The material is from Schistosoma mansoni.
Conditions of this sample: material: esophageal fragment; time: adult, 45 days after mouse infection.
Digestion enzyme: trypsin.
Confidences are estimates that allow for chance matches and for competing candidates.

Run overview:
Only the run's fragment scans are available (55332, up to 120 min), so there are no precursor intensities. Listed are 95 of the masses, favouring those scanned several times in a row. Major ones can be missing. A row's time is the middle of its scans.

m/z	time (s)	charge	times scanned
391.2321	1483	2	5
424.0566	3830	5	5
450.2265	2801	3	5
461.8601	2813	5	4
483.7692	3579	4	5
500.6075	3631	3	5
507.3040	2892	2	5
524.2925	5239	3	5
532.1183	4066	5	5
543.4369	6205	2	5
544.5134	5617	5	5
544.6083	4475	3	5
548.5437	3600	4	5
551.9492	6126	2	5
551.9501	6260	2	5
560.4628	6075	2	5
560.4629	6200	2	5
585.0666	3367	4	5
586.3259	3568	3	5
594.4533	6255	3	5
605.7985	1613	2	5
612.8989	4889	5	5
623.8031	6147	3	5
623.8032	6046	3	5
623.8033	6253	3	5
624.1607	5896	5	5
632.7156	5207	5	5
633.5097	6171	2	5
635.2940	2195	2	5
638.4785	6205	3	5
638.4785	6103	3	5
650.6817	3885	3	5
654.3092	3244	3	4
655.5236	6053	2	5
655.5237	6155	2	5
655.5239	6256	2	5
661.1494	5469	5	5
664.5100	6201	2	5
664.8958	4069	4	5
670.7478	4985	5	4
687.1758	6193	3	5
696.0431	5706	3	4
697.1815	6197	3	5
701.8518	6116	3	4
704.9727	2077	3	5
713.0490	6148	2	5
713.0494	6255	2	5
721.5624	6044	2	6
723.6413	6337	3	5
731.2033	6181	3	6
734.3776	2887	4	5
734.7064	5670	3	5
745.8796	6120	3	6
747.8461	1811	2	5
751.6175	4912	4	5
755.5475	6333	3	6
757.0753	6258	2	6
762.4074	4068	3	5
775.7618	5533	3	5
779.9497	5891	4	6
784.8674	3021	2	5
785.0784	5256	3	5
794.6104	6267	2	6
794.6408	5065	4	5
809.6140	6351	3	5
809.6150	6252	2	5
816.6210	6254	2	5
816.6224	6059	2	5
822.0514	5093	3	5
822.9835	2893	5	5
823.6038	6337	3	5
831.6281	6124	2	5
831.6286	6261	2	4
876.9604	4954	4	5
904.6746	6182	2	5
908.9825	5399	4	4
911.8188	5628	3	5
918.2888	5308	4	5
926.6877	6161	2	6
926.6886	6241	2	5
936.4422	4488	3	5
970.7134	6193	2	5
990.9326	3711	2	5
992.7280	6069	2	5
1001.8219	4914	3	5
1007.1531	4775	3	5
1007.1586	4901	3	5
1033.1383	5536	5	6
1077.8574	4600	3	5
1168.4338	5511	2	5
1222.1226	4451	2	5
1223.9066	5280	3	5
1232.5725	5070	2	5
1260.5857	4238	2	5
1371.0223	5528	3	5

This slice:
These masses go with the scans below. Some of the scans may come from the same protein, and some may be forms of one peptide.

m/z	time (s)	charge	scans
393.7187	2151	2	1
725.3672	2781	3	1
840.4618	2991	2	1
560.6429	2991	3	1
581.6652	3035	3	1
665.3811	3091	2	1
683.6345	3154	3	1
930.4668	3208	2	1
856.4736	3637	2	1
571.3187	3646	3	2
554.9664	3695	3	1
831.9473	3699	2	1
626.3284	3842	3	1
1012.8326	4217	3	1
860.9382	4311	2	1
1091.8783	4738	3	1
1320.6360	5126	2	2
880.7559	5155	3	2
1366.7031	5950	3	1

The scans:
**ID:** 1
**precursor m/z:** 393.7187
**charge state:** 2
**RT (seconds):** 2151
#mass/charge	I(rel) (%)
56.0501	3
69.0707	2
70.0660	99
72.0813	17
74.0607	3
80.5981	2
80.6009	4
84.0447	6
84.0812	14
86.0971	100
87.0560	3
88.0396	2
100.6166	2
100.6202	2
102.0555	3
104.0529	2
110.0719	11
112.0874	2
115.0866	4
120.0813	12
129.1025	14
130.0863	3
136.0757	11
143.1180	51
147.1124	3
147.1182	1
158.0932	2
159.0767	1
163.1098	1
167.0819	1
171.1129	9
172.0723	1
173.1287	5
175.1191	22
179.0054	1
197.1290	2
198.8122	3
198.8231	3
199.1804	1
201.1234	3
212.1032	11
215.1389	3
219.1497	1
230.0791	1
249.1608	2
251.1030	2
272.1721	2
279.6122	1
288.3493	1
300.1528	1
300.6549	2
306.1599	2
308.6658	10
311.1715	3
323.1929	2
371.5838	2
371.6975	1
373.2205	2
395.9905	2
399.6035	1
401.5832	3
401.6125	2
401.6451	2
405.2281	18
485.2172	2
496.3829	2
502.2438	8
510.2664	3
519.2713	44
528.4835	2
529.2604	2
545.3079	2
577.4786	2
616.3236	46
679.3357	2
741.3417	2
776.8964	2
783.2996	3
Candidate: GLPNVMR
Certainty: almost certain, 98%
Source protein: Uncharacterized protein (G4M0C1)
Ions assigned: 70.0660 = imm(P); 72.0813 = imm(V); 86.0971 = imm(L/I); 87.0560 = imm(N); 104.0529 = imm(M); 112.0874 = imm(R-NH3); 143.1180 = a2; 158.0932 = y1-NH3; 171.1129 = b2; 175.1191 = y1; 212.1032 = PN internal; 300.1528 = y5-NH3^2; 306.1599 = y2; 308.6658 = y5^2; 311.1715 = PNV internal; 405.2281 = y3; 502.2438 = y4-NH3; 519.2713 = y4; 616.3236 = y5

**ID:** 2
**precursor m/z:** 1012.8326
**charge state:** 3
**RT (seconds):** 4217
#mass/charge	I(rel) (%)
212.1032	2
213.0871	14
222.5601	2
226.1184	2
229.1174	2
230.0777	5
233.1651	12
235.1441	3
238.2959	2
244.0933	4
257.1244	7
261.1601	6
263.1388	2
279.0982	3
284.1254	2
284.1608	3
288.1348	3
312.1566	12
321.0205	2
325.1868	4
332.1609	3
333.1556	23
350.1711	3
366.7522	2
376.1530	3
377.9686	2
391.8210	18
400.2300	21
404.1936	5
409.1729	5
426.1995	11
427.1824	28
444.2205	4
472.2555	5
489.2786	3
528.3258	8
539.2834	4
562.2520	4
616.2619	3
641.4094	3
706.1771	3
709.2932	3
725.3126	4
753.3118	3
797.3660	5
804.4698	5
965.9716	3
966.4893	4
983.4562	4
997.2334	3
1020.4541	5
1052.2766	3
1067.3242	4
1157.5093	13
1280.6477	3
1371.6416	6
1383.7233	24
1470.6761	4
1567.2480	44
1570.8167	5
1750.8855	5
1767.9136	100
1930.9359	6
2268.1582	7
Candidate: GQFIAPDVDYYPTWSESYLYLKPQR
Certainty: highly likely, 90%
Source protein: Uncharacterized protein (G4M0C1)
Ions assigned: 284.1254 = APD internal; 312.1566 = PDV internal; 333.1556 = b3; 400.2300 = y3; 427.1824 = PDVD internal; 528.3258 = y4; 641.4094 = y5; 753.3118 = PDVDYY internal; 804.4698 = y6; 1383.7233 = y11; 1750.8855 = y14-NH3; 1767.9136 = y14

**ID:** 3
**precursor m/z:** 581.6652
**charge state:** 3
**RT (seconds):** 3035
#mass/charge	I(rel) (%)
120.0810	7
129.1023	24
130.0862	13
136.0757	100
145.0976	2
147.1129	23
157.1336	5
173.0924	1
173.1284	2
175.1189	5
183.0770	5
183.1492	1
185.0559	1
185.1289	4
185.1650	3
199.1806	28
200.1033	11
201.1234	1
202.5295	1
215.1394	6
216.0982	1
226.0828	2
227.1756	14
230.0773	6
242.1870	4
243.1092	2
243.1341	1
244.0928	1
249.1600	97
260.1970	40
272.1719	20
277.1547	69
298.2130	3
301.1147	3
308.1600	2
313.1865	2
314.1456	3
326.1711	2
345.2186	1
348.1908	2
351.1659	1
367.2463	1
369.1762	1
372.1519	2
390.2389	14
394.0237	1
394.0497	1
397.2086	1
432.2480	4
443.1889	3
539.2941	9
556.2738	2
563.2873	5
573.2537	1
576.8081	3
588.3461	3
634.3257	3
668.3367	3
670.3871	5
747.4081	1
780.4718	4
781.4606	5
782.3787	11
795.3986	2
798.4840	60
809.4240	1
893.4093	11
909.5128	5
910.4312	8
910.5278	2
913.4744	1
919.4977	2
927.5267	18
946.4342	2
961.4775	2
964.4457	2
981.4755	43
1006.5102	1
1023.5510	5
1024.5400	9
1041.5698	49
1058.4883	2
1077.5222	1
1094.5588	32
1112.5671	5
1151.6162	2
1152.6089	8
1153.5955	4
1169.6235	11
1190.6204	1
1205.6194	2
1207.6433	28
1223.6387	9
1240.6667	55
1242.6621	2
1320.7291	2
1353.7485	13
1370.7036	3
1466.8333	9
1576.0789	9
Candidate: LYLIAQNEPLRGDLK
Certainty: almost certain, 99%
Source protein: Endostatin domain-containing protein (A0A3Q0KKZ7)
Ions assigned: 129.1023 = y1-H2O; 130.0862 = y1-NH3; 136.0757 = imm(Y); 147.1129 = y1; 157.1336 = IA-CO internal; 185.1289 = IA internal; 199.1806 = LI-CO internal; 200.1033 = AQ internal; 216.0982 = NE-CO internal; 226.0828 = NE-H2O internal; 227.1756 = LI internal; 242.1870 = y2-H2O; 243.1092 = QN internal; 244.0928 = NE internal; 249.1600 = a2; 260.1970 = y2; 277.1547 = b2; 298.2130 = LIA internal; 313.1865 = IAQ internal; 314.1456 = AQN internal; 367.2463 = PLR internal; 372.1519 = QNE internal; 390.2389 = b3; 432.2480 = y4; 443.1889 = AQNE internal; 539.2941 = PLRGD internal; 576.8081 = y10-NH3^2; 588.3461 = y5; 780.4718 = y7-H2O; 781.4606 = y7-NH3; 798.4840 = y7; 909.5128 = y8-H2O; 927.5267 = y8; 1023.5510 = y9-H2O; 1024.5400 = b9-H2O; 1041.5698 = y9; 1151.6162 = y10-H2O; 1152.6089 = y10-NH3; 1169.6235 = y10; 1223.6387 = y11-NH3; 1240.6667 = y11; 1353.7485 = y12; 1466.8333 = y13

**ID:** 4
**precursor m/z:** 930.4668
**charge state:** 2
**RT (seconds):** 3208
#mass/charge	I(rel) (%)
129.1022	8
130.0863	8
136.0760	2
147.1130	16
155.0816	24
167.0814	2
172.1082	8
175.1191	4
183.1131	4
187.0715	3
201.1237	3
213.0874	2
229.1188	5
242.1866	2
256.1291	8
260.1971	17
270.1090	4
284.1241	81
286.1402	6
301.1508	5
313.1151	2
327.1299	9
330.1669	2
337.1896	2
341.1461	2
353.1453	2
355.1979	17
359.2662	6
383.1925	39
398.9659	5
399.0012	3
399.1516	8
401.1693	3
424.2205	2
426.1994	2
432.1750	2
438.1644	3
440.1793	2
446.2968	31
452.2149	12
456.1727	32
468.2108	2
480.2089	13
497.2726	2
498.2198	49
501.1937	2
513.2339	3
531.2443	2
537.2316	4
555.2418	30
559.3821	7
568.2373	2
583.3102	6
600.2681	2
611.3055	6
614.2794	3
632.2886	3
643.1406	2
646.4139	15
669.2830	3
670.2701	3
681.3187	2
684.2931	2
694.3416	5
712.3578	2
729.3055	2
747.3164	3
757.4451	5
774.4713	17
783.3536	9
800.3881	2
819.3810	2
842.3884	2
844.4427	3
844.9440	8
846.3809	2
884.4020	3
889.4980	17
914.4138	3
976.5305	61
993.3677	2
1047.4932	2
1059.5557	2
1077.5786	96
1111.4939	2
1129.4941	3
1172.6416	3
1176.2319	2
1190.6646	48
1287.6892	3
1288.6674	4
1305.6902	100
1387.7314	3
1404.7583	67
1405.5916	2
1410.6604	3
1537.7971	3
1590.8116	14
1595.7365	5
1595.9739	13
Candidate: GDPGEVDLTSDQSISVIK
Certainty: almost certain, 99%
Source protein: Endostatin domain-containing protein (A0A3Q0KKZ7)
Ions assigned: 129.1022 = y1-H2O; 130.0863 = y1-NH3; 147.1130 = y1; 155.0816 = PG internal; 183.1131 = SI-H2O internal; 187.0715 = GE internal; 201.1237 = SI internal; 213.0874 = DP internal; 229.1188 = EV internal; 242.1866 = y2-H2O; 260.1971 = y2; 270.1090 = b3; 284.1241 = PGE internal; 286.1402 = GEV internal; 327.1299 = b4; 330.1669 = DLT internal; 359.2662 = y3; 383.1925 = PGEV internal; 399.1516 = DPGE internal; 401.1693 = GEVD internal; 432.1750 = TSDQ internal; 438.1644 = b5-H2O; 446.2968 = y4; 456.1727 = b5; 498.2198 = PGEVD internal; 537.2316 = b6-H2O; 555.2418 = b6; 559.3821 = y5; 611.3055 = PGEVDL internal; 646.4139 = y6; 670.2701 = b7; 757.4451 = y7-NH3; 774.4713 = y7; 783.3536 = b8; 844.4427 = y16^2; 884.4020 = b9; 889.4980 = y8; 976.5305 = y9; 1077.5786 = y10; 1190.6646 = y11; 1287.6892 = y12-H2O; 1288.6674 = y12-NH3; 1305.6902 = y12; 1387.7314 = y13-NH3; 1404.7583 = y13; 1590.8116 = y15

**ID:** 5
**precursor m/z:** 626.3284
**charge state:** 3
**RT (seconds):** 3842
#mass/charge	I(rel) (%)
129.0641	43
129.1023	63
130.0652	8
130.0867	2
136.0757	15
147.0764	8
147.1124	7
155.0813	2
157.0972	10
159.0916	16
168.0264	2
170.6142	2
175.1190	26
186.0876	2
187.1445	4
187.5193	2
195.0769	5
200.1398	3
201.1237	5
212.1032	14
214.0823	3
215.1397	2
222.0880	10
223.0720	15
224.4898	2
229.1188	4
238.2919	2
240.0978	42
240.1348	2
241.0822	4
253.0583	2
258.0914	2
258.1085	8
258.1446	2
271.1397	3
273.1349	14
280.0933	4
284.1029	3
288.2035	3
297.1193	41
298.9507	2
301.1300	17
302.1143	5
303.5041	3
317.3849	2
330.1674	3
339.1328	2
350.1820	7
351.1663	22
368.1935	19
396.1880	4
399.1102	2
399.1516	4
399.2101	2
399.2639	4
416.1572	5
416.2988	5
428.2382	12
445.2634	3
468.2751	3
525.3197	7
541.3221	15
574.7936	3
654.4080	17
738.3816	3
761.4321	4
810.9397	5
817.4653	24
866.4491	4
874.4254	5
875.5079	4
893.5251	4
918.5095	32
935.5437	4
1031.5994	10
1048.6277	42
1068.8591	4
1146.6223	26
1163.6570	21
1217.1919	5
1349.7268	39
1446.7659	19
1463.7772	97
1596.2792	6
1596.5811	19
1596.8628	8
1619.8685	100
Candidate: EQGVNWDITYLLNRR
Certainty: almost certain, 99%
Source protein: Endostatin domain-containing protein (A0A3Q0KKZ7)
Ions assigned: 129.1023 = GV-CO internal; 136.0757 = imm(Y); 157.0972 = GV internal; 159.0916 = imm(W); 175.1190 = y1; 186.0876 = QG internal; 187.1445 = IT-CO internal; 201.1237 = DI-CO internal; 215.1397 = IT internal; 229.1188 = DI internal; 240.0978 = b2-H2O; 241.0822 = b2-NH3; 258.1085 = b2; 271.1397 = GVN internal; 273.1349 = NW-CO internal; 297.1193 = b3-H2O; 301.1300 = NW internal; 302.1143 = WD internal; 330.1674 = DIT internal; 396.1880 = b4-H2O; 416.1572 = NWD internal; 428.2382 = y3-NH3; 445.2634 = y3; 468.2751 = y7^2; 541.3221 = y4-NH3; 654.4080 = y5-NH3; 817.4653 = y6-NH3; 918.5095 = y7-NH3; 935.5437 = y7; 1031.5994 = y8-NH3; 1048.6277 = y8; 1146.6223 = y9-NH3; 1163.6570 = y9; 1349.7268 = y10; 1463.7772 = y11; 1619.8685 = y13

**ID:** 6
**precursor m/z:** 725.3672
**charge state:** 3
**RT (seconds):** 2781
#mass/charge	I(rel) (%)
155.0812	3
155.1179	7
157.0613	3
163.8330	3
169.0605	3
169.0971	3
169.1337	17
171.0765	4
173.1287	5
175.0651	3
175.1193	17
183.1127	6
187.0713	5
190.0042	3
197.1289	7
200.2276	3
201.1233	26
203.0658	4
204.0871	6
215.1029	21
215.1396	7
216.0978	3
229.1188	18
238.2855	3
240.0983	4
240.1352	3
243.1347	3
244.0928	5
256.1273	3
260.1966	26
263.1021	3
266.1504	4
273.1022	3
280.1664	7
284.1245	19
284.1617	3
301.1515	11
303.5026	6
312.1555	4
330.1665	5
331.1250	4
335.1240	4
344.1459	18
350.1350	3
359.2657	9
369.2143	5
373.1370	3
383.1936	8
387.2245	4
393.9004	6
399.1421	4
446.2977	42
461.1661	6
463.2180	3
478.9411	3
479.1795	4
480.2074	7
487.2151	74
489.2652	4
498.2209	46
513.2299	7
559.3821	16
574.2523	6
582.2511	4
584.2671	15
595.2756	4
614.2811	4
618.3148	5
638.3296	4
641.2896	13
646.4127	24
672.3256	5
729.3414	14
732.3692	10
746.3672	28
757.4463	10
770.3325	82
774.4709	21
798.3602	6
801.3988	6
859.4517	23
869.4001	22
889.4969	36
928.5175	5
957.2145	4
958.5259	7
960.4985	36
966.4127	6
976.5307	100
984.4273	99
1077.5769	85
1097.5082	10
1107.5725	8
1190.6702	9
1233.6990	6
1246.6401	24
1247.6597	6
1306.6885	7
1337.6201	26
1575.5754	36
Relative to scan 4, this peptide measures about 314.16 Da heavier. The peaks in common include that scan's y4, y5, y6, y7, y8, y9, y10 and y11. Shifted by that mass: scan 4's b3 to 584.2671 (b6 here), b4 to 641.2896 (b7 here), b5 to 770.3325 (b8 here), b6 to 869.4001 (b9 here), b7 to 984.4273 (b10 here).
Candidate: GEKGDPGEVDLTSDQSISVIK
Certainty: almost certain, 99%
Source protein: Endostatin domain-containing protein (A0A3Q0KKZ7)
Ions assigned: 155.0812 = PG internal; 169.0605 = b2-H2O; 173.1287 = SI-CO internal; 183.1127 = SI-H2O internal; 187.0713 = b2; 201.1233 = SI internal; 203.0658 = SD internal; 215.1029 = VD internal; 215.1396 = y4-NH3^2; 216.0978 = QS internal; 229.1188 = EV internal; 244.0928 = DQ internal; 260.1966 = y2; 284.1245 = b6-NH3^2; 301.1515 = KGD internal; 312.1555 = DLT-H2O internal; 330.1665 = DLT internal; 331.1250 = SDQ internal; 344.1459 = EVD internal; 359.2657 = y3; 383.1936 = PGEV internal; 387.2245 = SISV internal; 446.2977 = y4; 487.2151 = b5; 498.2209 = PGEVD internal; 559.3821 = y5; 584.2671 = b6; 641.2896 = b7; 646.4127 = y6; 757.4463 = y7-NH3; 770.3325 = b8; 774.4709 = y7; 869.4001 = b9; 889.4969 = y8; 958.5259 = y9-H2O; 966.4127 = b10-H2O; 976.5307 = y9; 984.4273 = b10; 1077.5769 = y10; 1097.5082 = b11; 1190.6702 = y11

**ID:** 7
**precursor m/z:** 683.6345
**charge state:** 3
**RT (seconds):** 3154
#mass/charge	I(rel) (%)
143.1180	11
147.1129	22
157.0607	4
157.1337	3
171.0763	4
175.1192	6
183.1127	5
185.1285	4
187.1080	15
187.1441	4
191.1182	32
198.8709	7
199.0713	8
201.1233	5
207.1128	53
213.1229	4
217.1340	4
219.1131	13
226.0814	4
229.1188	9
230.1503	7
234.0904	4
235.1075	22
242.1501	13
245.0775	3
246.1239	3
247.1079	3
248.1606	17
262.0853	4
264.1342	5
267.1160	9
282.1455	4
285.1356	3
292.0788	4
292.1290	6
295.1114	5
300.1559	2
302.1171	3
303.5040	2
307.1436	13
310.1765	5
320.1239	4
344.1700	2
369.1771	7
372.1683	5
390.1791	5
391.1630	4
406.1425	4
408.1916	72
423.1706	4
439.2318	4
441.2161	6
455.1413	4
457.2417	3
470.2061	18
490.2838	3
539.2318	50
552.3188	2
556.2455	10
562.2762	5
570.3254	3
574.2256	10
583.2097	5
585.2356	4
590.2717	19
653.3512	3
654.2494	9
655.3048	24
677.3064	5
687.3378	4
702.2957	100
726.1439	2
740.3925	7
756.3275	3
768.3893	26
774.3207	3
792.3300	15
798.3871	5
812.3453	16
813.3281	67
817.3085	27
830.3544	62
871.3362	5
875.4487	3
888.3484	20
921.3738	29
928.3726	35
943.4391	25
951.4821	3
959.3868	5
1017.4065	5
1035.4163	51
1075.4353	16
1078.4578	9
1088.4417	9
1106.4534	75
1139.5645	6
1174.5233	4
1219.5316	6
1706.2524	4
Candidate: AFSFHSDENALQYMC(+57.02)TK
Certainty: almost certain, 99%
Source protein: Endostatin domain-containing protein (A0A3Q0KKZ7)
Ions assigned: 147.1129 = y1; 157.1337 = AL-CO internal; 185.1285 = AL internal; 191.1182 = a2; 207.1128 = FS-CO internal; 219.1131 = b2; 230.1503 = y2-H2O; 234.0904 = C(+57.02)T-CO internal; 235.1075 = FS internal; 242.1501 = LQ internal; 245.0775 = DE internal; 248.1606 = y2; 262.0853 = C(+57.02)T internal; 264.1342 = QY-CO internal; 267.1160 = YM-CO internal; 285.1356 = FH internal; 292.0788 = MC(+57.02) internal; 292.1290 = QY internal; 295.1114 = YM internal; 372.1683 = SFH internal; 390.1791 = y3-H2O; 391.1630 = y3-NH3; 408.1916 = y3; 423.1706 = QYM internal; 455.1413 = YMC(+57.02) internal; 539.2318 = y4; 556.2455 = y9-NH3^2; 562.2762 = a5; 590.2717 = b5; 677.3064 = b6; 702.2957 = y5; 774.3207 = b7-H2O; 792.3300 = b7; 812.3453 = y6-H2O; 813.3281 = y6-NH3; 830.3544 = y6; 921.3738 = b8; 943.4391 = y7; 1017.4065 = b9-H2O; 1035.4163 = b9; 1078.4578 = a10; 1088.4417 = b10-H2O; 1106.4534 = b10; 1219.5316 = b11

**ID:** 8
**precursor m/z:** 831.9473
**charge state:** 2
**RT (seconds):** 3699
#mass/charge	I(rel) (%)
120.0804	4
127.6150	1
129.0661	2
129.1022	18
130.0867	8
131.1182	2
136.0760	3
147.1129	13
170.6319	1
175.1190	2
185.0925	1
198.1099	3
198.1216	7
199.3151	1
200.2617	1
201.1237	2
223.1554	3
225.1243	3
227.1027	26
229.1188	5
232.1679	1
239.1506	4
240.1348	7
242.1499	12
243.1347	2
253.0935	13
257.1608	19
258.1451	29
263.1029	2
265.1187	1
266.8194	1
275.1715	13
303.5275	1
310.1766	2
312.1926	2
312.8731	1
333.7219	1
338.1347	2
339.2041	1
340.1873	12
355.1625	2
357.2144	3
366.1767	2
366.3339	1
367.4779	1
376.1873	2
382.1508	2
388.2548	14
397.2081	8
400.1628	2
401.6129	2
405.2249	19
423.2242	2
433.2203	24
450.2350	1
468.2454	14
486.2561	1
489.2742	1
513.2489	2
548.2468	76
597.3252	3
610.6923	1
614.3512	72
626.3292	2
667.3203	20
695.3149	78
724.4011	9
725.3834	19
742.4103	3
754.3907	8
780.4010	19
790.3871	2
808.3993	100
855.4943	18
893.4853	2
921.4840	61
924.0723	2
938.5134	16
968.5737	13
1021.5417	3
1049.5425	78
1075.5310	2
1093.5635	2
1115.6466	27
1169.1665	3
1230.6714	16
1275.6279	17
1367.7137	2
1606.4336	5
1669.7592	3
Candidate: (-17.03)-QAIHDFILQPEIQK
Certainty: almost certain, 99%
Source protein: Endostatin domain-containing protein (A0A3Q0KKZ7)
Ions assigned: 120.0804 = imm(F); 129.1022 = y1-H2O; 130.0867 = y1-NH3; 147.1129 = y1; 225.1243 = EI-H2O internal; 227.1027 = PE internal; 242.1499 = LQ internal; 243.1347 = EI internal; 253.0935 = HD internal; 257.1608 = y2-H2O; 258.1451 = y2-NH3; 263.1029 = DF internal; 275.1715 = y2; 339.2041 = LQP internal; 340.1873 = PEI internal; 355.1625 = QPE internal; 366.1767 = IHD internal; 376.1873 = DFI internal; 388.2548 = y3; 400.1628 = HDF internal; 405.2249 = a4; 433.2203 = b4; 468.2454 = LQPE internal; 489.2742 = DFIL internal; 513.2489 = IHDF internal; 548.2468 = b5; 597.3252 = y5-NH3; 614.3512 = y5; 667.3203 = a6; 695.3149 = b6; 724.4011 = y6-H2O; 725.3834 = y6-NH3; 742.4103 = y6; 780.4010 = a7; 790.3871 = b7-H2O; 808.3993 = b7; 855.4943 = y7; 893.4853 = a8; 921.4840 = b8; 968.5737 = y8; 1021.5417 = a9; 1049.5425 = b9; 1115.6466 = y9; 1230.6714 = y10; 1275.6279 = b11

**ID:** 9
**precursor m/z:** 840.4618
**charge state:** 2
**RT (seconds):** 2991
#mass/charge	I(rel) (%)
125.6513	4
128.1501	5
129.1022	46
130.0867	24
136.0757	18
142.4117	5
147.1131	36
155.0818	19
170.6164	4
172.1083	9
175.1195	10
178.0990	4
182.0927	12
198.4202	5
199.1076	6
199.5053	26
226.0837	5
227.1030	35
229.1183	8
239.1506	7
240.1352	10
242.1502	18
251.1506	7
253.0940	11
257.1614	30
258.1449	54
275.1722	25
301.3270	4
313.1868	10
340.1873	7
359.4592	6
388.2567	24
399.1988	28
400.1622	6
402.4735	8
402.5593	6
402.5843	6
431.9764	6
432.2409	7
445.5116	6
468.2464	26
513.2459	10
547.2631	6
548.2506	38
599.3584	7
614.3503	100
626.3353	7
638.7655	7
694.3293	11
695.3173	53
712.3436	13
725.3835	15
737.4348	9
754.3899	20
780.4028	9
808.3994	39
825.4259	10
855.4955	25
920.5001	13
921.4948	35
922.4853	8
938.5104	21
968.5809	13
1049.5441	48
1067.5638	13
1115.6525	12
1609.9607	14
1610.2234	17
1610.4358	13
Compared with scan 8, the neutral mass is about 17.03 Da heavier. Shared peaks include scan 8's y1, y2, y3, y5, y7, y8 and y9. Moved by the same mass: scan 8's b6 to 712.3436, b7 to 825.4259, b8 to 938.5104.
Candidate: QAIHDFILQPEIQK
Certainty: almost certain, 99%
Source protein: Endostatin domain-containing protein (A0A3Q0KKZ7)
Ions assigned: 129.1022 = y1-H2O; 130.0867 = y1-NH3; 147.1131 = y1; 172.1083 = a2; 182.0927 = b2-H2O; 199.1076 = PE-CO internal; 227.1030 = PE internal; 242.1502 = LQ internal; 251.1506 = IH internal; 253.0940 = HD internal; 257.1614 = y2-H2O; 258.1449 = y2-NH3; 275.1722 = y2; 313.1868 = b3; 340.1873 = PEI internal; 388.2567 = y3; 400.1622 = HDF internal; 432.2409 = b4-H2O; 468.2464 = LQPE internal; 513.2459 = IHDF internal; 547.2631 = b5-H2O; 548.2506 = b5-NH3; 614.3503 = y5; 694.3293 = b6-H2O; 695.3173 = b6-NH3; 712.3436 = b6; 725.3835 = y6-NH3; 808.3994 = b7-NH3; 825.4259 = b7; 855.4955 = y7; 920.5001 = b8-H2O; 938.5104 = b8; 968.5809 = y8; 1049.5441 = b9-NH3; 1115.6525 = y9

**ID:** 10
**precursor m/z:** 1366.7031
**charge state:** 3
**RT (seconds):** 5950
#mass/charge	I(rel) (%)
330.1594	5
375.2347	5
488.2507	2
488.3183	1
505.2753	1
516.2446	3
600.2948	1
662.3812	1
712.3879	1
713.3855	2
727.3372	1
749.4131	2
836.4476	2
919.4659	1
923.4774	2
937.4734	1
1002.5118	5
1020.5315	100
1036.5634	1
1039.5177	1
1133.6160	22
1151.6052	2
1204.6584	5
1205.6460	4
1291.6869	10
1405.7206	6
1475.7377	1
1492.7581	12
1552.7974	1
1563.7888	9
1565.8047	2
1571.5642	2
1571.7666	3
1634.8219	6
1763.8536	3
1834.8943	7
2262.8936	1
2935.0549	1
Candidate: TIDWPNPLTLSEAILSEQAAIAEAASNSALPSSSSSILSR
Certainty: almost certain, 99%
Source protein: Uncharacterized protein (G4M0C1)
Ions assigned: 330.1594 = b3; 375.2347 = y3; 488.2507 = a4; 488.3183 = y4; 516.2446 = b4; 662.3812 = y6; 727.3372 = b6; 749.4131 = y7; 836.4476 = y8; 919.4659 = b8-H2O; 923.4774 = y9; 937.4734 = b8; 1002.5118 = y10-H2O; 1020.5315 = y10; 1133.6160 = y11; 1151.6052 = b10; 1204.6584 = y12; 1291.6869 = y13; 1405.7206 = y14; 1475.7377 = y15-NH3; 1492.7581 = y15; 1563.7888 = y16; 1634.8219 = y17; 1763.8536 = y18; 1834.8943 = y19

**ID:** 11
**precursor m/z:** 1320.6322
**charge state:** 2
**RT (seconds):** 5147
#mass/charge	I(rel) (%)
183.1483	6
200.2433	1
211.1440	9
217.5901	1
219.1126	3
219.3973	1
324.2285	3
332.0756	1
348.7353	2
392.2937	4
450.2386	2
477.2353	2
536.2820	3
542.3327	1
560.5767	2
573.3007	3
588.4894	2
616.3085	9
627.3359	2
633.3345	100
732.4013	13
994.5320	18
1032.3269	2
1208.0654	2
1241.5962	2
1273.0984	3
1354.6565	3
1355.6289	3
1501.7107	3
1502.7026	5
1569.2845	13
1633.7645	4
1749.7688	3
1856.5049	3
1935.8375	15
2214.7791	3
Candidate: AFYPLLSTDMFNMDYVVPPTYR
Certainty: highly likely, 90%
Source protein: Endostatin domain-containing protein (A0A3Q0KKZ7)
Ions assigned: 183.1483 = PL-CO internal; 211.1440 = PL internal; 219.1126 = b2; 324.2285 = PLL internal; 477.2353 = DYVV internal; 536.2820 = y4; 616.3085 = y5-NH3; 627.3359 = PLLSTD internal; 633.3345 = y5; 732.4013 = y6; 994.5320 = y8; 1501.7107 = y12

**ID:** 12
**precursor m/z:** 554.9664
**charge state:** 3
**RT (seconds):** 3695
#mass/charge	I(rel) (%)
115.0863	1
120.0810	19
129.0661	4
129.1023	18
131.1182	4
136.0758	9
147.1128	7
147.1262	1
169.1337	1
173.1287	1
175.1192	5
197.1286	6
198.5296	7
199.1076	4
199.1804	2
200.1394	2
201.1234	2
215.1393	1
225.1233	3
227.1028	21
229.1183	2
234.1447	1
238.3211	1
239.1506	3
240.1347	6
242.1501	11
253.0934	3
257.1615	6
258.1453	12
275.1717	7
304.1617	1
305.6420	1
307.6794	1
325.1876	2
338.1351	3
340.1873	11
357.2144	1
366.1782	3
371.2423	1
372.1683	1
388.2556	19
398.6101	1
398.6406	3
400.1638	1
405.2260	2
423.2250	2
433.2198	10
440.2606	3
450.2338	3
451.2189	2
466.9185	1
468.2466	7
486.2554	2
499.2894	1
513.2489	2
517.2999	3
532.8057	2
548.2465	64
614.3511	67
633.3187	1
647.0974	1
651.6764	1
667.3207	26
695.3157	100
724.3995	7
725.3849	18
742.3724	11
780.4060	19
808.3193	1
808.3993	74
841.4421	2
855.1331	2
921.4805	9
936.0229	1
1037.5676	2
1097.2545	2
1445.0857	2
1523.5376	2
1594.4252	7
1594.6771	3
The same neutral mass as scan 8, in a different charge state and at about the same time. Shared peaks include that scan's b5, b6, b7, b8, y1, y2, y3 and y5.
Candidate: (-17.03)-QAIHDFILQPEIQK
Certainty: almost certain, 99%
Source protein: Endostatin domain-containing protein (A0A3Q0KKZ7)
Ions assigned: 120.0810 = imm(F); 129.1023 = y1-H2O; 147.1128 = y1; 199.1076 = PE-CO internal; 227.1028 = PE internal; 242.1501 = LQ internal; 253.0934 = HD internal; 257.1615 = y2-H2O; 258.1453 = y2-NH3; 275.1717 = y2; 307.6794 = y5^2; 340.1873 = PEI internal; 366.1782 = IHD internal; 388.2556 = y3; 400.1638 = HDF internal; 405.2260 = a4; 433.2198 = b4; 468.2466 = LQPE internal; 499.2894 = y4-H2O; 513.2489 = IHDF internal; 517.2999 = y4; 548.2465 = b5; 614.3511 = y5; 667.3207 = a6; 695.3157 = b6; 724.3995 = y6-H2O; 725.3849 = y6-NH3; 780.4060 = a7; 808.3993 = b7; 921.4805 = b8

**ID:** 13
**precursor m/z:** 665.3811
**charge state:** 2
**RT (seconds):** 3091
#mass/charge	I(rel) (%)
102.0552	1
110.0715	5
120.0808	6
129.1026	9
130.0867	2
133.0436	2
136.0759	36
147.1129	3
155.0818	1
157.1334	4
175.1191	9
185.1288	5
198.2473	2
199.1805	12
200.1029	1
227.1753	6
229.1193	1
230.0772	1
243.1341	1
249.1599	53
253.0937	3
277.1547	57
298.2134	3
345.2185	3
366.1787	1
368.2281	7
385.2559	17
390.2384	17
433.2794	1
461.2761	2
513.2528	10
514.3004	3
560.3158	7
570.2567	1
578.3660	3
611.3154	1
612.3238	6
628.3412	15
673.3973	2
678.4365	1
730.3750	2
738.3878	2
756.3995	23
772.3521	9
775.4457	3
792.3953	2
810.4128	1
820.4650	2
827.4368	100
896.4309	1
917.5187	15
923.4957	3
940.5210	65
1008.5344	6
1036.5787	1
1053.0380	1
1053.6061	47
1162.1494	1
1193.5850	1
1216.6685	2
Against scan 3, the neutral mass is about 413.23 Da lighter. Recurring here: scan 3's b2 and b3. Shifted by that mass: that scan's y5 to 175.1191 (y1 here), y7 to 385.2559 (y3 here), y8 to 514.3004 (y4 here), y9 to 628.3412 (y5 here), y10 to 756.3995 (y6 here).
Candidate: LYLIAQNEPLR
Certainty: almost certain, 99%
Source protein: Endostatin domain-containing protein (A0A3Q0KKZ7)
Ions assigned: 102.0552 = imm(E); 136.0759 = imm(Y); 157.1334 = IA-CO internal; 175.1191 = y1; 185.1288 = IA internal; 199.1805 = LI-CO internal; 200.1029 = AQ internal; 227.1753 = LI internal; 249.1599 = a2; 277.1547 = b2; 298.2134 = LIA internal; 368.2281 = y3-NH3; 385.2559 = y3; 390.2384 = b3; 461.2761 = YLIA internal; 514.3004 = y4; 611.3154 = y5-NH3; 628.3412 = y5; 738.3878 = y6-H2O; 756.3995 = y6; 810.4128 = y7-NH3; 827.4368 = y7; 923.4957 = y8-NH3; 940.5210 = y8; 1036.5787 = y9-NH3; 1053.6061 = y9; 1216.6685 = y10

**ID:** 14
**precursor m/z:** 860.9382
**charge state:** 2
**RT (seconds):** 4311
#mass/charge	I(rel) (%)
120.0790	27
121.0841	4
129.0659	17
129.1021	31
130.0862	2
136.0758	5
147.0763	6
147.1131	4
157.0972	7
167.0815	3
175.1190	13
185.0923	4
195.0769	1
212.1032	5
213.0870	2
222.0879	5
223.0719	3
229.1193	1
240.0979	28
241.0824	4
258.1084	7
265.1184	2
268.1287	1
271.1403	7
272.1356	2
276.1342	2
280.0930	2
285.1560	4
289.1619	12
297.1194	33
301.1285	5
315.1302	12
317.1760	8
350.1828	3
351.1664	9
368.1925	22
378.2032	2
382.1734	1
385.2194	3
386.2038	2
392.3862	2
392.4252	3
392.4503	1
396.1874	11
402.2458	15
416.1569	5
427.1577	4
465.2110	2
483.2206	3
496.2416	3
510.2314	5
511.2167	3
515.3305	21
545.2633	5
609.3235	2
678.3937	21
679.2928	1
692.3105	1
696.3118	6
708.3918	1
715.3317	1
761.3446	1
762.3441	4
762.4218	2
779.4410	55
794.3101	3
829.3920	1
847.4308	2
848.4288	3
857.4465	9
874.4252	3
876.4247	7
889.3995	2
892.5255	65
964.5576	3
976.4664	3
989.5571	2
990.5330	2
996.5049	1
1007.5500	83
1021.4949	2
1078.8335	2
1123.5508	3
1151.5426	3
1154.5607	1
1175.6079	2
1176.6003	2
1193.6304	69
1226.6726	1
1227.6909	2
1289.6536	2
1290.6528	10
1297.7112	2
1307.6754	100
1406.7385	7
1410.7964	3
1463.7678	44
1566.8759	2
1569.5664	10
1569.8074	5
Against scan 5, this peptide measures about 156.10 Da lighter. The peaks in common include scan 5's b2 and y1. Shifted by that mass: that scan's y3 to 289.1619 (y2 here), y7 to 779.4410 (y6 here), y8 to 892.5255 (y7 here), y9 to 1007.5500 (y8 here), y10 to 1193.6304 (y9 here).
Candidate: EQGVNWDITYLLNR
Certainty: almost certain, 99%
Source protein: Endostatin domain-containing protein (A0A3Q0KKZ7)
Ions assigned: 129.1021 = GV-CO internal; 136.0758 = imm(Y); 157.0972 = GV internal; 175.1190 = y1; 229.1193 = DI internal; 240.0979 = b2-H2O; 241.0824 = b2-NH3; 258.1084 = b2; 265.1184 = TY internal; 271.1403 = GVN internal; 272.1356 = y2-NH3; 285.1560 = QGV internal; 289.1619 = y2; 297.1194 = b3-H2O; 301.1285 = NW internal; 315.1302 = b3; 378.2032 = ITY internal; 385.2194 = y3-NH3; 396.1874 = b4-H2O; 402.2458 = y3; 416.1569 = NWD internal; 510.2314 = b5-H2O; 511.2167 = b5-NH3; 515.3305 = y4; 678.3937 = y5; 696.3118 = b6-H2O; 762.4218 = y6-NH3; 779.4410 = y6; 892.5255 = y7; 990.5330 = y8-NH3; 1007.5500 = y8; 1176.6003 = y9-NH3; 1193.6304 = y9; 1289.6536 = y10-H2O; 1290.6528 = y10-NH3; 1307.6754 = y10; 1406.7385 = y11; 1463.7678 = y12

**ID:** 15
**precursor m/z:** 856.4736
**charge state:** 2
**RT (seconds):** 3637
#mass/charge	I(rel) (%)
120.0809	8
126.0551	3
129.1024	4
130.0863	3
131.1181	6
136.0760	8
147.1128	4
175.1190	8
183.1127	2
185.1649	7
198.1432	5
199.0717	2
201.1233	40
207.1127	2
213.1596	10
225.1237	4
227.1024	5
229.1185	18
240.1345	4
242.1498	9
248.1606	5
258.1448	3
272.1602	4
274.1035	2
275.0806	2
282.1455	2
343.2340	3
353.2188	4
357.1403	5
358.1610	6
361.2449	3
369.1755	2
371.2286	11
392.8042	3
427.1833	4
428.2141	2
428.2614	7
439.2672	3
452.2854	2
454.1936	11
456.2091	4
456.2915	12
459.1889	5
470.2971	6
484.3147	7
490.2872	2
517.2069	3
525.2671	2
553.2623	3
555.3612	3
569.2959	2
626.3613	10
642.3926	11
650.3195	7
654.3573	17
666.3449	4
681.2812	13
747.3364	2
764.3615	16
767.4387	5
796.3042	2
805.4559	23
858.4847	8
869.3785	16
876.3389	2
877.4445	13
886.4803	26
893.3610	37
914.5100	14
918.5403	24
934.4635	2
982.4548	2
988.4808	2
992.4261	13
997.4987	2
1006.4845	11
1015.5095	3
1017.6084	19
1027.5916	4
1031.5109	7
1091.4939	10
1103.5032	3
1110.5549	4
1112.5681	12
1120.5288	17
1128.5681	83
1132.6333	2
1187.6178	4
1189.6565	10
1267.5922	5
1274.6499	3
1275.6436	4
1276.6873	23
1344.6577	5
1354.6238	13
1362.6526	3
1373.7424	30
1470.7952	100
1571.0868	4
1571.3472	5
Candidate: IQPPSGDVLYSVPALR
Certainty: almost certain, 99%
Source protein: Endostatin domain-containing protein (A0A3Q0KKZ7)
Ions assigned: 136.0760 = imm(Y); 175.1190 = y1; 225.1237 = b2-NH3; 242.1498 = b2; 282.1455 = PPS internal; 357.1403 = PSGD internal; 439.2672 = y4-NH3; 454.1936 = PPSGD internal; 456.2091 = PSGDV internal; 456.2915 = y4; 553.2623 = PPSGDV internal; 555.3612 = y5; 569.2959 = PSGDVL internal; 642.3926 = y6; 805.4559 = y7; 918.5403 = y8; 1017.6084 = y9; 1132.6333 = y10; 1189.6565 = y11; 1276.6873 = y12; 1373.7424 = y13; 1470.7952 = y14
Probably mixed in: DLESFNELNC(+57.02)ELTK (2+, m/z 856.40): 147.1128 = y1; 229.1185 = b2; 248.1606 = y2; 358.1610 = b3; 361.2449 = y3; 490.2872 = y4; 650.3195 = y5; 764.3615 = y6; 877.4445 = y7; 1006.4845 = y8; 1120.5288 = y9; 1267.5922 = y10; 1354.6238 = y11

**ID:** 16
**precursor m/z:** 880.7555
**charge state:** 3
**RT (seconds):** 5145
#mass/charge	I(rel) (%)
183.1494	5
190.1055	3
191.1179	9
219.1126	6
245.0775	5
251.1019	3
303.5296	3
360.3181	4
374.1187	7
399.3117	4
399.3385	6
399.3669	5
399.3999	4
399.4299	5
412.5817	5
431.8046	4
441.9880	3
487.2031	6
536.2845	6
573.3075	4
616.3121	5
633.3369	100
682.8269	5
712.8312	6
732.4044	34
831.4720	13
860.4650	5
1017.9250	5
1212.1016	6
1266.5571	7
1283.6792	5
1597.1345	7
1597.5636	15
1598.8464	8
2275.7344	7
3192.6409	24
The same neutral mass as scan 11, in a different charge state and at about the same time. Recurring here: scan 11's b2, y4, y5 and y6.
Candidate: AFYPLLSTDMFNMDYVVPPTYR
Certainty: about even, 60%
Source protein: Endostatin domain-containing protein (A0A3Q0KKZ7), if the peptide is right
Ions assigned: 191.1179 = a2; 219.1126 = b2; 536.2845 = y4; 616.3121 = y5-NH3; 633.3369 = y5; 732.4044 = y6; 831.4720 = y7

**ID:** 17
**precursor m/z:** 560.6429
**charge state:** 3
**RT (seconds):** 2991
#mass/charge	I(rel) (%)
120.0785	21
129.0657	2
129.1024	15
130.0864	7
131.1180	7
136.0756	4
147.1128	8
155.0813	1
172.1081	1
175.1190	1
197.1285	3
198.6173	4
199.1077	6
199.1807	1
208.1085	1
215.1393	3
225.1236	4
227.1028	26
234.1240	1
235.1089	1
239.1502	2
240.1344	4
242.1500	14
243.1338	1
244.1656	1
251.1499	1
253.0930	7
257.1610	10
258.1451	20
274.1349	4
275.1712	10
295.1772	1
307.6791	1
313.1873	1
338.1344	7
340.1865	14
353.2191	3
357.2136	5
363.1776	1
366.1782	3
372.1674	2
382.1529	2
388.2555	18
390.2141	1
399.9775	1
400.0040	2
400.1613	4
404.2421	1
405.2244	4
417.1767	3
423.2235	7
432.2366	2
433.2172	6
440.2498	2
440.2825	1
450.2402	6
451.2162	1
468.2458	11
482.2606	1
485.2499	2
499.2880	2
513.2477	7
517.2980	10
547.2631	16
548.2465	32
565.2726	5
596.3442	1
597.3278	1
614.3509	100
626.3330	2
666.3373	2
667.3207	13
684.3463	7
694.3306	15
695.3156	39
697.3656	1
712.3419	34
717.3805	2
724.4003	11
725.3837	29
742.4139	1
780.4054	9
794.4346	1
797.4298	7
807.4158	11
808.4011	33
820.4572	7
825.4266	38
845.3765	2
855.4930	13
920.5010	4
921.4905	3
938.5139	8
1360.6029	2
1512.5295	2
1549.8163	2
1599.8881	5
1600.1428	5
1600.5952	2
Same neutral mass as scan 9, in a different charge state and at about the same time. Shared peaks include that scan's b6, b7, b8, y1, y2, y3, y5 and y7.
Candidate: QAIHDFILQPEIQK
Certainty: highly likely, 95%
Source protein: Endostatin domain-containing protein (A0A3Q0KKZ7)
Ions assigned: 120.0785 = imm(F); 129.1024 = y1-H2O; 130.0864 = y1-NH3; 147.1128 = y1; 172.1081 = a2; 199.1077 = PE-CO internal; 215.1393 = EI-CO internal; 225.1236 = EI-H2O internal; 227.1028 = PE internal; 242.1500 = LQ internal; 243.1338 = EI internal; 251.1499 = IH internal; 253.0930 = HD internal; 257.1610 = y2-H2O; 258.1451 = y2-NH3; 274.1349 = b5-H2O^2; 275.1712 = y2; 295.1772 = b3-H2O; 307.6791 = y5^2; 313.1873 = b3; 340.1865 = PEI internal; 366.1782 = IHD internal; 388.2555 = y3; 400.1613 = HDF internal; 432.2366 = b4-H2O; 433.2172 = b4-NH3; 468.2458 = LQPE internal; 499.2880 = y4-H2O; 513.2477 = IHDF internal; 517.2980 = y4; 547.2631 = b5-H2O; 548.2465 = b5-NH3; 565.2726 = b5; 596.3442 = y5-H2O; 597.3278 = y5-NH3; 614.3509 = y5; 684.3463 = a6; 694.3306 = b6-H2O; 695.3156 = b6-NH3; 712.3419 = b6; 724.4003 = y6-H2O; 725.3837 = y6-NH3; 742.4139 = y6; 797.4298 = a7; 807.4158 = b7-H2O; 808.4011 = b7-NH3; 825.4266 = b7; 855.4930 = y7; 920.5010 = b8-H2O; 921.4905 = b8-NH3; 938.5139 = b8

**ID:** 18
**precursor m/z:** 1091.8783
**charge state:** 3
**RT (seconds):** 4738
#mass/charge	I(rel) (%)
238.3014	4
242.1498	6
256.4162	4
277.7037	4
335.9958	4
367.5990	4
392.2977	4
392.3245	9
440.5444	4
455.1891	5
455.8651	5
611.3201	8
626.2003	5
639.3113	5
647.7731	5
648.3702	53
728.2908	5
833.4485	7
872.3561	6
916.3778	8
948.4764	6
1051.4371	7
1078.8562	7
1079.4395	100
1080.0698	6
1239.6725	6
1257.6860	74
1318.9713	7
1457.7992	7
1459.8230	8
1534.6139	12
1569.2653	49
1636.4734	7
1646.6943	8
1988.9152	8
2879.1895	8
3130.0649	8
Candidate: C(+57.02)RN(-17.03)WQSTYPGENGLAVSLPIVDNAPGLFSK
Certainty: less likely, 25%
Runners-up: C(+57.02)RNWQ(-17.03)STYPGENGLAVSLPIVDNAPGLFSK [less likely, 10%]
Source protein: Endostatin domain-containing protein (A0A3Q0KKZ7), if the peptide is right
Ions assigned (top candidate): 242.1498 = GLA internal; 455.1891 = PGENG internal; 648.3702 = y6; 728.2908 = b5; 833.4485 = y8; 916.3778 = b7; 948.4764 = y9; 1051.4371 = a8; 1079.4395 = b8; 1239.6725 = y12-H2O; 1257.6860 = y12; 1457.7992 = y14; 1646.6943 = b14

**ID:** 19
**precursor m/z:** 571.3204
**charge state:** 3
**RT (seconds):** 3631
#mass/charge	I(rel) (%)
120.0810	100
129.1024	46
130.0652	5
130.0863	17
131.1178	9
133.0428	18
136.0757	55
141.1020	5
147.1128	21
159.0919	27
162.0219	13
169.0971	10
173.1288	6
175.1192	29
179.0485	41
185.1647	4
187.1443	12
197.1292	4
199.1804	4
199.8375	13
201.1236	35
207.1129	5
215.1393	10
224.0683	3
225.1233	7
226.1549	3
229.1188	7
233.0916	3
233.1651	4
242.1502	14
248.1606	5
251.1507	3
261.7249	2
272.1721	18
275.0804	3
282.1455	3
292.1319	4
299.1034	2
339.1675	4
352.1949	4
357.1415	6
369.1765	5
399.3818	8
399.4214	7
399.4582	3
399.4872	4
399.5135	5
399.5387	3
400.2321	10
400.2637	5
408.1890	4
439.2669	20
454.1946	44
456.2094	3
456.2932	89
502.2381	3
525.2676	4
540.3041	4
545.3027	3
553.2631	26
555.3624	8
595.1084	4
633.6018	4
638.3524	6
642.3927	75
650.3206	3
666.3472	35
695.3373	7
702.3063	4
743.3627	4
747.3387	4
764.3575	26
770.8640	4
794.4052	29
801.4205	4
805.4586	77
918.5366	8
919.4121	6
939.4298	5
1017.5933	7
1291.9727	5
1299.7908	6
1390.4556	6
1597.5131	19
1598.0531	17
Same neutral mass as scan 15, in a different charge state and at about the same time. Shared peaks include that scan's b2, y1, y4, y5, y6, y7 and y8.
Candidate: IQPPSGDVLYSVPALR
Certainty: almost certain, 99%
Source protein: Endostatin domain-containing protein (A0A3Q0KKZ7)
Ions assigned: 136.0757 = imm(Y); 175.1192 = y1; 225.1233 = b2-NH3; 242.1502 = b2; 282.1455 = PPS internal; 339.1675 = PPSG internal; 357.1415 = PSGD internal; 439.2669 = y4-NH3; 454.1946 = PPSGD internal; 456.2094 = PSGDV internal; 456.2932 = y4; 553.2631 = PPSGDV internal; 555.3624 = y5; 642.3927 = y6; 695.3373 = b7; 794.4052 = b8; 805.4586 = y7; 918.5366 = y8

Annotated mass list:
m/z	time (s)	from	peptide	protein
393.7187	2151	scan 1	GLPNVMR	Uncharacterized protein (G4M0C1)
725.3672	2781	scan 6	GEKGDPGEVDLTSDQSISVIK	Endostatin domain-containing protein (A0A3Q0KKZ7)
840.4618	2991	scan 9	QAIHDFILQPEIQK	Endostatin domain-containing protein (A0A3Q0KKZ7)
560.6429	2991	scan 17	QAIHDFILQPEIQK	Endostatin domain-containing protein (A0A3Q0KKZ7)
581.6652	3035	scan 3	LYLIAQNEPLRGDLK	Endostatin domain-containing protein (A0A3Q0KKZ7)
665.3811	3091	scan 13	LYLIAQNEPLR	Endostatin domain-containing protein (A0A3Q0KKZ7)
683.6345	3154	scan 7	AFSFHSDENALQYMC(+57.02)TK	Endostatin domain-containing protein (A0A3Q0KKZ7)
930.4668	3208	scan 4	GDPGEVDLTSDQSISVIK	Endostatin domain-containing protein (A0A3Q0KKZ7)
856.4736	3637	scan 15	IQPPSGDVLYSVPALR	Endostatin domain-containing protein (A0A3Q0KKZ7)
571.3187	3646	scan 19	IQPPSGDVLYSVPALR	Endostatin domain-containing protein (A0A3Q0KKZ7)
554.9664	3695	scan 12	(-17.03)-QAIHDFILQPEIQK	Endostatin domain-containing protein (A0A3Q0KKZ7)
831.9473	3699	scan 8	(-17.03)-QAIHDFILQPEIQK	Endostatin domain-containing protein (A0A3Q0KKZ7)
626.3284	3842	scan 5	EQGVNWDITYLLNRR	Endostatin domain-containing protein (A0A3Q0KKZ7)
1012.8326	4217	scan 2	GQFIAPDVDYYPTWSESYLYLKPQR	Uncharacterized protein (G4M0C1)
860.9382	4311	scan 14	EQGVNWDITYLLNR	Endostatin domain-containing protein (A0A3Q0KKZ7)
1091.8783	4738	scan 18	C(+57.02)RN(-17.03)WQSTYPGENGLAVSLPIVDNAPGLFSK (only a guess)	Endostatin domain-containing protein (A0A3Q0KKZ7), if the peptide is right
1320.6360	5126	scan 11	AFYPLLSTDMFNMDYVVPPTYR	Endostatin domain-containing protein (A0A3Q0KKZ7)
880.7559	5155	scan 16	AFYPLLSTDMFNMDYVVPPTYR (uncertain)	Endostatin domain-containing protein (A0A3Q0KKZ7), if the peptide is right
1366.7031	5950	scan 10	TIDWPNPLTLSEAILSEQAAIAEAASNSALPSSSSSILSR	Uncharacterized protein (G4M0C1)

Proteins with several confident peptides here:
- Scans 1, 2 and 10: 3 peptides of Uncharacterized protein (G4M0C1). These scans cover residues 31-95 and 111-117 of its 119 residues.
- Scans 3, 4, 5, 6, 7, 8, 9, 11, 12, 13, 14, 15, 17 and 19: 10 peptides of Endostatin domain-containing protein (A0A3Q0KKZ7). These scans cover residues 36-50, 64-79, 226-242, 330-364, 497-511 and 539-560 of its 682 residues. Scans 16 and 18 may belong here too.